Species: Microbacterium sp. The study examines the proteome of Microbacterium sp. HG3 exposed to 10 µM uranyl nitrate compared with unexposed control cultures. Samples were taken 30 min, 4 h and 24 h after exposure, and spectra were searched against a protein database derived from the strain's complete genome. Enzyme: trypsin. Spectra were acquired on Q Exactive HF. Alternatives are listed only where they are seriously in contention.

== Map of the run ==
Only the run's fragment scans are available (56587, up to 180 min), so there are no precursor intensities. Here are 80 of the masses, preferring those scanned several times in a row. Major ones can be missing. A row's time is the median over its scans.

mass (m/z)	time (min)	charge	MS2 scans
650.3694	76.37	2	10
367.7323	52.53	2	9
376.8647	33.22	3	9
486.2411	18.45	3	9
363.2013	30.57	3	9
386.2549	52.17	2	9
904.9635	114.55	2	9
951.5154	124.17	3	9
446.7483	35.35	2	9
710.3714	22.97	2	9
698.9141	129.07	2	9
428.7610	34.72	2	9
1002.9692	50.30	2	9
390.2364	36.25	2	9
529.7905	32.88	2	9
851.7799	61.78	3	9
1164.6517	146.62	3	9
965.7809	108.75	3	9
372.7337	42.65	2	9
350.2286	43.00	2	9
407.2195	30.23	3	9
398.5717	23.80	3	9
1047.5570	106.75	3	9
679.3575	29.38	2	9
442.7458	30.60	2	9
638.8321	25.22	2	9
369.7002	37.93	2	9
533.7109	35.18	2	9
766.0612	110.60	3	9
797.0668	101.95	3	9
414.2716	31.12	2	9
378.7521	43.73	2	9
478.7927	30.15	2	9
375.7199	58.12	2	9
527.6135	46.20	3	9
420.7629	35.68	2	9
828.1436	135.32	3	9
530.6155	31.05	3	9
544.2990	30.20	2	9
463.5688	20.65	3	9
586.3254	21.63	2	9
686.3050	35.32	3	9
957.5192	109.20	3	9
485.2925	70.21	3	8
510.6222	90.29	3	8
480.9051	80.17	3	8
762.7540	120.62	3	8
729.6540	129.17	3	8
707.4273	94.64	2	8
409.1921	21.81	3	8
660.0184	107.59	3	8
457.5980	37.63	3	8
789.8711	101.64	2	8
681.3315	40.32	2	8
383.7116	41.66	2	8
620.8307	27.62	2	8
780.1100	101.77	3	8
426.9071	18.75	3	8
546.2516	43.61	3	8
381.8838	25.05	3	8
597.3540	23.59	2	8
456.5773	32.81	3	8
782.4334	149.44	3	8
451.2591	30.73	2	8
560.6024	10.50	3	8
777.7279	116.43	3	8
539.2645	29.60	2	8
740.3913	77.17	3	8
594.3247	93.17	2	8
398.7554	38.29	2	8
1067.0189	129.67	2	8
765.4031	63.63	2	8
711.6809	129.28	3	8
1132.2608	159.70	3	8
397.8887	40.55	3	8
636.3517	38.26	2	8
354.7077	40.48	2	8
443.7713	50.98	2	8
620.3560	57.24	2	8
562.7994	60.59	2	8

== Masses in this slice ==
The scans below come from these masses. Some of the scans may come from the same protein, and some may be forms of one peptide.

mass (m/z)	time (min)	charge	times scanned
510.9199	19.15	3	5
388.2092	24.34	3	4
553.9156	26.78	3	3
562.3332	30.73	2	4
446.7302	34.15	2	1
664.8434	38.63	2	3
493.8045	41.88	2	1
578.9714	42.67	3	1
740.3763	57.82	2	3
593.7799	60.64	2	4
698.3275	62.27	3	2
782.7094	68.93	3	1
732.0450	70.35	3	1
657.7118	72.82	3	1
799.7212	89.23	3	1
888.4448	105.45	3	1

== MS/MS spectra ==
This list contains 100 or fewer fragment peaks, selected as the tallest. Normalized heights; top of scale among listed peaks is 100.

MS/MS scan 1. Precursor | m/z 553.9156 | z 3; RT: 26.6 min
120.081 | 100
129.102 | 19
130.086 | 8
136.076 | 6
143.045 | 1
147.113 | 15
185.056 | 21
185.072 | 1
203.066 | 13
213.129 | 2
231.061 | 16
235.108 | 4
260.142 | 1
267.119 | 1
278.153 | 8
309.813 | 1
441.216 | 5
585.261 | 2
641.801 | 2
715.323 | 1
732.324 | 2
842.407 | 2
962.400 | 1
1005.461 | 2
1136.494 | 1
Fragment annotation: 147.113 y1 +K, 278.153 y2 +M, 441.216 y3 +Y, 641.801 y10^2+, 231.061 b2 +DD, 732.324 b6, 129.102 y1-H2O, 130.086 y1-NH3, 260.142 y2-H2O, 203.066 a2, 585.261 internal-PTRDD, 120.081 imm(F), 136.076 imm(Y)
Candidates: {"DDFPTRDDEKYMK": 0.99}

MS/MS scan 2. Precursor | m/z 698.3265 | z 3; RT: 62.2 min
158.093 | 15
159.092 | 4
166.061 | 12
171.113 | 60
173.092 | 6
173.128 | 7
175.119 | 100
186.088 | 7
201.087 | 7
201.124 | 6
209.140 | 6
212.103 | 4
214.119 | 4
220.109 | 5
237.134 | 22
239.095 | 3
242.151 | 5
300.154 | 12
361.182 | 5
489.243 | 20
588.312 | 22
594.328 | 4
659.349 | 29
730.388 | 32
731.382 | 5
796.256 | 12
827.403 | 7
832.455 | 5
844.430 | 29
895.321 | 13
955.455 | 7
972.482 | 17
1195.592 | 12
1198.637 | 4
Fragment annotation: no assignments
Candidates: unknown

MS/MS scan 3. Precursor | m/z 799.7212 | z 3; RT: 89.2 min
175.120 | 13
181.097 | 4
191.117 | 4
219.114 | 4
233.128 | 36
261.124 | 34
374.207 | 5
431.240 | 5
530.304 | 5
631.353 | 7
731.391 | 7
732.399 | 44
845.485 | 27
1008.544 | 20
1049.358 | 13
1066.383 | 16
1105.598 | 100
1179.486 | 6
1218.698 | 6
Fragment annotation: 175.120 y1 +R, 431.240 y4 +NAA, 530.304 y5 +V, 631.353 y6 +T, 732.399 y7 +T, 845.485 y8 +I, 1008.544 y9 +Y, 1105.598 y10 +P, 1218.698 y11 +L, 219.114 b2 +FA, 1066.383 b11, 1179.486 b12 +I, 1049.358 b11-NH3, 191.117 a2, 233.128 internal-PY-CO, 261.124 internal-PY, 374.207 internal-LPY
Candidates: {"FADAC[+57.0215]DANSGGILPYITTVNAAR": 0.99}

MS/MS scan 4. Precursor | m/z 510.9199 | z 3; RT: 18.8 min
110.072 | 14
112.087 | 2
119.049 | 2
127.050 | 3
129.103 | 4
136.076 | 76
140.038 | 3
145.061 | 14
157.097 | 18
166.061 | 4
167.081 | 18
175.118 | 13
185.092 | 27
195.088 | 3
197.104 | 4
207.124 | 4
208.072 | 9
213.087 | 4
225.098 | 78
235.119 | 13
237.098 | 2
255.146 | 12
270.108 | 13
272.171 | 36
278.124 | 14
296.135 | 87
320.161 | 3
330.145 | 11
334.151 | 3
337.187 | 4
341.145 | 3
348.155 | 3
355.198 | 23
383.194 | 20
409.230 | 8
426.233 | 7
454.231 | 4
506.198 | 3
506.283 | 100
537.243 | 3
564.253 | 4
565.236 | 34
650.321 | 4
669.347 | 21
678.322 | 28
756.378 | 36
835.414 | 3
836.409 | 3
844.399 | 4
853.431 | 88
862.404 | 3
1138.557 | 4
Fragment annotation: 175.118 y1 +R, 272.171 y2 +P, 409.230 y3 +H, 506.283 y4 +P, 669.347 y5 +Y, 756.378 y6 +S, 853.431 y7 +P, 1138.557 y10 +N[+0.9840]GI, 225.098 b2 +SH, 296.135 b3 +A, 565.236 b6 +PN[+0.9840]G, 678.322 b7 +I, 862.404 b9 +PS, 255.146 y2-NH3, 835.414 y7-H2O, 836.409 y7-NH3, 278.124 b3-H2O, 844.399 b9-H2O, 197.104 a2, 537.243 a6, 650.321 a7, 157.097 internal-PS-CO, 167.081 internal-PS-H2O, 185.092 internal-PS, 207.124 internal-PH-CO, 213.087 internal-PN[+0.9840], 235.119 internal-PH, 270.108 internal-PN[+0.9840]G, 330.145 internal-PSY-H2O, 341.145 internal-APN[+0.9840]G, 348.155 internal-PSY, 355.198 internal-GIPS, 383.194 internal-PN[+0.9840]GI, 110.072 imm(H), 112.087 imm(R-NH3), 136.076 imm(Y)
Candidates: {"SHAPN[+0.9840]GIPSYPHPR": 0.90}

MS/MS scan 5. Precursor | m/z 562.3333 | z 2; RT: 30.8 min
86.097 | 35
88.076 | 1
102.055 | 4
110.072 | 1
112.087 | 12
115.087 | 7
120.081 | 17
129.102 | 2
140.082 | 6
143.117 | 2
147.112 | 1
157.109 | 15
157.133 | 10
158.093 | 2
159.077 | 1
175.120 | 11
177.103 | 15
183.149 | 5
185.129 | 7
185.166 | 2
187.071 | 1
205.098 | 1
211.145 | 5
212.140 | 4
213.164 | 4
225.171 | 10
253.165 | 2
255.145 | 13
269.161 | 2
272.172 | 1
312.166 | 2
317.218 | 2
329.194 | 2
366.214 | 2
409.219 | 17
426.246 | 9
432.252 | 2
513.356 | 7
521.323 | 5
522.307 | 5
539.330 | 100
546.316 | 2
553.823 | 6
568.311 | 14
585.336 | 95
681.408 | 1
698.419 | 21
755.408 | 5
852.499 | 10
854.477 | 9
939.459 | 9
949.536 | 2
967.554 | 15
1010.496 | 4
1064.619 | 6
Fragment annotation: 175.120 y1 +R, 272.172 y2 +P, 329.194 y3 +G, 426.246 y4 +P, 539.330 y5 +L, 755.408 y7 +TD, 854.477 y8 +V, 967.554 y9 +L, 585.336 b5, 698.419 b6 +L, 852.499 b8 +PG, 949.536 b9 +P, 157.109 y1-H2O, 158.093 y1-NH3, 255.145 y2-NH3, 312.166 y3-NH3, 409.219 y4-NH3, 522.307 y5-NH3, 253.165 b2-NH3, 568.311 b5-NH3, 553.823 precursor-NH3^2+, 183.149 internal-LP-CO, 211.145 internal-LP, 86.097 imm(L/I), 112.087 imm(R-NH3)
Candidates: {"RLVTDLPGPR": 0.99}

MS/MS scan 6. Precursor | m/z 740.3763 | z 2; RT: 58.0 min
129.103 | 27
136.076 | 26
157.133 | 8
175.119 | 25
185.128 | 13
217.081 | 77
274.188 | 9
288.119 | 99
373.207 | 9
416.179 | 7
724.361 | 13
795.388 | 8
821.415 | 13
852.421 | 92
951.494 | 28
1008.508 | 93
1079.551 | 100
Fragment annotation: 175.119 y1 +R, 274.188 y2 +V, 724.361 y6, 795.388 y7 +A, 852.421 y8 +G, 951.494 y9 +V, 1008.508 y10 +G, 1079.551 y11 +A, 217.081 b2 +TD, 288.119 b3 +A, 157.133 internal-AI-CO, 185.128 internal-AI, 136.076 imm(Y)
Candidates: {"TDAIAGVGAYASEVR": 0.99}

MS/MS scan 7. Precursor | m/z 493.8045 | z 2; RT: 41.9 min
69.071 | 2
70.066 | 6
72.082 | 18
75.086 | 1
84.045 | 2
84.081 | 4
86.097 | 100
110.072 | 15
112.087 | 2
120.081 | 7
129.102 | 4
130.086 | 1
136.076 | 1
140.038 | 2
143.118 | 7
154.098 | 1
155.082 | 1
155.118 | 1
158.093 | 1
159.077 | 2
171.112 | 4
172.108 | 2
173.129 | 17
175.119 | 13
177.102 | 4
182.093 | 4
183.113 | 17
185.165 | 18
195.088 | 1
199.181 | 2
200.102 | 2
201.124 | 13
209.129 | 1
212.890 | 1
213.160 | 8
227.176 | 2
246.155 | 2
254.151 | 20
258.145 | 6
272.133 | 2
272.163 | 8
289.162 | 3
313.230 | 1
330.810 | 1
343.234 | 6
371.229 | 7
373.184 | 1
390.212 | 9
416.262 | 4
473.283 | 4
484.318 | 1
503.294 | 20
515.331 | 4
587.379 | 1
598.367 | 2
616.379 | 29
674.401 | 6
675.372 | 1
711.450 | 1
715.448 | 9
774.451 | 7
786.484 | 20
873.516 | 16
Fragment annotation: 175.119 y1 +R, 289.162 y2 +N, 390.212 y3 +T, 503.294 y4 +L, 616.379 y5 +I, 715.448 y6 +V, 786.484 y7 +A, 873.516 y8 +S, 201.124 b2 +IS, 272.163 b3 +A, 371.229 b4 +V, 484.318 b5 +I, 158.093 y1-NH3, 272.133 y2-NH3, 373.184 y3-NH3, 598.367 y5-H2O, 183.113 b2-H2O, 254.151 b3-H2O, 173.129 a2, 343.234 a4, 143.118 internal-AV-CO, 159.077 internal-SA, 171.112 internal-AV, 185.165 internal-VI-CO, 199.181 internal-IL-CO, 213.160 internal-VI, 227.176 internal-IL, 258.145 internal-SAV, 72.082 imm(V), 86.097 imm(L/I), 112.087 imm(R-NH3)
Candidates: {"ISAVILTNR": 0.99}

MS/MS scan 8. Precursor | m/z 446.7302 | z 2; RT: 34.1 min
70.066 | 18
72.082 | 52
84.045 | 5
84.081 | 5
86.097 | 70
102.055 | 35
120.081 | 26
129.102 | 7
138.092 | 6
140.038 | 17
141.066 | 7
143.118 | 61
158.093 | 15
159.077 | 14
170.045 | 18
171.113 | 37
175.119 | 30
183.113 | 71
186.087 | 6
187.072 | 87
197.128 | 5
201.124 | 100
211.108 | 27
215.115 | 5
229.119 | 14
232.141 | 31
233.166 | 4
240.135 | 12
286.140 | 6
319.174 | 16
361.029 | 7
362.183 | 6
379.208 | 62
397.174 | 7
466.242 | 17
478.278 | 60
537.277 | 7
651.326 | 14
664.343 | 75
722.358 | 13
Fragment annotation: 175.119 y1 +R, 232.141 y2 +G, 379.208 y3 +F, 478.278 y4 +V, 664.343 y6 +GE, 229.119 b2 +EV, 286.140 b3 +G, 158.093 y1-NH3, 215.115 y2-NH3, 362.183 y3-NH3, 211.108 b2-H2O, 397.174 b4-H2O, 102.055 a1, 201.124 a2, 159.077 internal-GE-CO, 187.072 internal-GE, 72.082 imm(V), 84.045 imm(E-H2O), 120.081 imm(F)
Candidates: {"EVGEVFGR": 0.99}
Source protein: Amidinotransferase (F6W70_01740, A0A4Y4BAQ2, Microbacterium maritypicum)
Another precursor seems to contribute: GLANAFSGR [z=2] - 171.113 b2, 319.174 y3, 466.242 y4, 537.277 y5, 651.326 y6, 722.358 y7

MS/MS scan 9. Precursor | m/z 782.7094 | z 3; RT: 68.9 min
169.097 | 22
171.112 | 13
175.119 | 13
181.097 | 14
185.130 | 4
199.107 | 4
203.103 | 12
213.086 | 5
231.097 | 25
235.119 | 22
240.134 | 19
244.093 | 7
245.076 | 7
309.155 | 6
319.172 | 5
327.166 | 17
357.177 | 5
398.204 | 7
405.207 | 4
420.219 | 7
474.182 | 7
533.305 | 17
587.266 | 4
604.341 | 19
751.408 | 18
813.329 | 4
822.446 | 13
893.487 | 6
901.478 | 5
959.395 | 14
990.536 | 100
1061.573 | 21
Fragment annotation: 175.119 y1 +R, 319.172 y3 +SG, 420.219 y4 +T, 533.305 y5 +L, 604.341 y6 +A, 751.408 y7 +F, 822.446 y8 +A, 893.487 y9 +A, 990.536 y10 +P, 1061.573 y11 +A, 231.097 b2 +TE, 474.182 b4 +DQ, 587.266 b5 +L, 959.395 b8 +DEQ, 213.086 b2-H2O, 813.329 b7-H2O, 203.103 a2, 169.097 internal-AP, 171.112 internal-PT-CO, 181.097 internal-PT-H2O, 185.130 internal-AL, 199.107 internal-PT, 240.134 internal-APA, 244.093 internal-DQ, 245.076 internal-ED, 309.155 internal-QPT-H2O, 327.166 internal-QPT, 357.177 internal-DQL, 398.204 internal-PTQA
Candidates: {"TEDQLDEQPTQAPAAFALTSGR": 0.99}

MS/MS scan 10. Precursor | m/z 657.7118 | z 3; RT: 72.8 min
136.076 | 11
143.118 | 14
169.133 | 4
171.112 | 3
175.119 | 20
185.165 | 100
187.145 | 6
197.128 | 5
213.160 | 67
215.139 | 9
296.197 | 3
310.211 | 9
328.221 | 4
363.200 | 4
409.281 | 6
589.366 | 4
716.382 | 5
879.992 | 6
Fragment annotation: 175.119 y1 +R, 363.200 y3 +TS, 589.366 y5 +LI, 716.382 y14^2+, 879.992 y17^2+ +LTL, 213.160 b2 +LV, 409.281 b4-H2O, 185.165 a2, 143.118 internal-AV-CO, 171.112 internal-AV, 187.145 internal-LT-CO, 197.128 internal-LT-H2O, 215.139 internal-LT, 310.211 internal-LTL-H2O, 328.221 internal-LTL
Candidates: {"LVLTLAASGDRDAVLITSR": 0.90}

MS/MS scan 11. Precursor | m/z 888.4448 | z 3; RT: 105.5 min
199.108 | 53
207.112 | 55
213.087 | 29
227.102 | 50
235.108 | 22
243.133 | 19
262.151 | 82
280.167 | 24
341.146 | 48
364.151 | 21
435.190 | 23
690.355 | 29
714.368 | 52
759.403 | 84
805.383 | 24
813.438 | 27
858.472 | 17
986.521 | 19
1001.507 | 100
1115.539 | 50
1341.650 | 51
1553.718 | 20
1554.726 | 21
Fragment annotation: 262.151 y2 +SR, 690.355 y5 +LWE, 805.383 y6 +D, 1001.507 y8 +PV, 1115.539 y9 +N, 1341.650 y11 +PE, 1553.718 y13 +PD, 714.368 b7, 813.438 b8 +V, 199.108 internal-PT, 213.087 internal-PD, 227.102 internal-PE, 243.133 internal-LE, 341.146 internal-PEN, 1554.726 y13 isotope
Candidates: {"VSGVLEEVPTVPDPENPVDLWESR": 0.90}

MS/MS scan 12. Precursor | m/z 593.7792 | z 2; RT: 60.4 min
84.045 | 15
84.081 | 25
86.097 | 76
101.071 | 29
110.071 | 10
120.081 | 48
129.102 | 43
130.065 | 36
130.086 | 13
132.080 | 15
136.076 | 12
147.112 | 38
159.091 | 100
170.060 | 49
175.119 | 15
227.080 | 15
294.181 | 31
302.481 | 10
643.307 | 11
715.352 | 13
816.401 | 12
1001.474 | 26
Fragment annotation: no assignments
Candidates: unidentified

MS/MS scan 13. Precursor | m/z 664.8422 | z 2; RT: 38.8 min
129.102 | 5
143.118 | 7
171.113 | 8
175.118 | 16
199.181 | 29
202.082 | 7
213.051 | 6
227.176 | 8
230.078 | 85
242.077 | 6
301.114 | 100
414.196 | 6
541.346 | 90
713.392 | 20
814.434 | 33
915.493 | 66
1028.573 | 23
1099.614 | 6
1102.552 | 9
Fragment annotation: 175.118 y1 +R, 541.346 y5, 713.392 y7 +GD, 814.434 y8 +T, 915.493 y9 +T, 1028.573 y10 +L, 1099.614 y11 +A, 230.078 b2 +ND, 301.114 b3 +A, 414.196 b4 +L, 213.051 b2-NH3, 202.082 a2, 143.118 internal-VA-CO, 171.113 internal-VA
Candidates: {"NDALTTGDPVAVR": 0.99}

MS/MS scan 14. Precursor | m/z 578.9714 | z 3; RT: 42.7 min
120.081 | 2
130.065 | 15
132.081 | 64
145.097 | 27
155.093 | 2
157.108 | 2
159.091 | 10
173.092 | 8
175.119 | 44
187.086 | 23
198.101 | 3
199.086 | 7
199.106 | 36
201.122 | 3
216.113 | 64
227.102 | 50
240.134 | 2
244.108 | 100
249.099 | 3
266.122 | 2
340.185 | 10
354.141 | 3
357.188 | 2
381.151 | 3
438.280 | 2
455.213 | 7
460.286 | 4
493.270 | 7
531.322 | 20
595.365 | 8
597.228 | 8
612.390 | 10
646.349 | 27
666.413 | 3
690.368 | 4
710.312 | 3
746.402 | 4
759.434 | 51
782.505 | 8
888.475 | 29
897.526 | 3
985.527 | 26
Fragment annotation: 175.119 y1 +R, 612.390 y5, 782.505 y7 +VA, 897.526 y8 +D, 646.349 y11^2+ +EHQ, 746.402 y13^2+ +LS, 244.108 b2 +GW, 357.188 b3 +L, 710.312 b6 +SEH, 157.108 y1-H2O, 595.365 y5-NH3, 666.413 y6-NH3, 216.113 a2, 201.122 internal-LS, 240.134 internal-APA, 266.122 internal-HQ, 354.141 internal-SEH, 381.151 internal-HQD, 438.280 internal-PALR, 159.091 imm(W)
Candidates: {"GWLSEHQDVAPALRR": 0.99}
Another precursor seems to contribute: TAPELDAATLR [z=2] - 173.092 b2, 460.286 y4, 531.322 y5, 759.434 y7, 888.475 y8, 985.527 y9

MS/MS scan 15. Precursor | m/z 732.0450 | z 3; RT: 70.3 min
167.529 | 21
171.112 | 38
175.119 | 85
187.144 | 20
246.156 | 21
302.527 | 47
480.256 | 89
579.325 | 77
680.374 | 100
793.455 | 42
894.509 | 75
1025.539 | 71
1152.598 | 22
Fragment annotation: 175.119 y1 +R, 246.156 y2 +A, 480.256 y4 +YA, 579.325 y5 +V, 680.374 y6 +T, 793.455 y7 +L, 894.509 y8 +T, 1025.539 y9 +M, 171.112 b2 +VA
Candidates: {"VAPTGNVETTQAMTLTVYAAR": 0.90}

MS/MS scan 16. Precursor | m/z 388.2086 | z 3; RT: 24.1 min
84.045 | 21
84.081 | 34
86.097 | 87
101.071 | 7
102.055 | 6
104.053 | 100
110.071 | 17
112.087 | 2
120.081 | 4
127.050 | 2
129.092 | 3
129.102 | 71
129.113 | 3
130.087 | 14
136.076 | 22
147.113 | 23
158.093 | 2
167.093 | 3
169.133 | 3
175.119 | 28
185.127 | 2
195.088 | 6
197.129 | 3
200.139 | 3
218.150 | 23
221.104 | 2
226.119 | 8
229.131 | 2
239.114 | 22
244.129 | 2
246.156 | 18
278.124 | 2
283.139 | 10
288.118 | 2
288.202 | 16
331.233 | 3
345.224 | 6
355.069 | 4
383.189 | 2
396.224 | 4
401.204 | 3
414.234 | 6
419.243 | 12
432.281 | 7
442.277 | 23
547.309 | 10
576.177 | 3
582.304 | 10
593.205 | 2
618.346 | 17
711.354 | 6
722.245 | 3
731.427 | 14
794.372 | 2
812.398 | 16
Fragment annotation: 147.113 y1 +K, 218.150 y2 +A, 331.233 y3 +I, 432.281 y4 +T, 547.309 y5 +D, 618.346 y6 +A, 731.427 y7 +L, 129.102 y1-H2O, 130.087 y1-NH3, 200.139 y2-H2O, 185.127 internal-LA, 244.129 internal-DK, 288.118 internal-ADT, 401.204 internal-LADT, 414.234 internal-GDKL, 84.081 imm(K-NH3), 86.097 imm(L/I), 104.053 imm(M)
Candidates: {"MGDKLADTIAK": 0.99}

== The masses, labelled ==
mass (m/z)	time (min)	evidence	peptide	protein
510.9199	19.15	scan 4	SHAPN[+0.9840]GIPSYPHPR	-
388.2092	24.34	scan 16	MGDKLADTIAK	-
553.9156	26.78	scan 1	DDFPTRDDEKYMK	-
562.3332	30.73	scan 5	RLVTDLPGPR	-
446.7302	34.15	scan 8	EVGEVFGR	Amidinotransferase (A0A4Y4BAQ2)
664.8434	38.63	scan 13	NDALTTGDPVAVR	-
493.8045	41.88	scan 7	ISAVILTNR	-
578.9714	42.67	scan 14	GWLSEHQDVAPALRR	-
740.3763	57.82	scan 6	TDAIAGVGAYASEVR	-
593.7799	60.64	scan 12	unassigned	-
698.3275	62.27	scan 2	unassigned	-
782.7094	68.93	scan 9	TEDQLDEQPTQAPAAFALTSGR	-
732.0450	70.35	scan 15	VAPTGNVETTQAMTLTVYAAR	-
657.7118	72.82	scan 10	LVLTLAASGDRDAVLITSR	-
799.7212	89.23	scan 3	FADAC[+57.0215]DANSGGILPYITTVNAAR	-
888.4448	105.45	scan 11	VSGVLEEVPTVPDPENPVDLWESR	-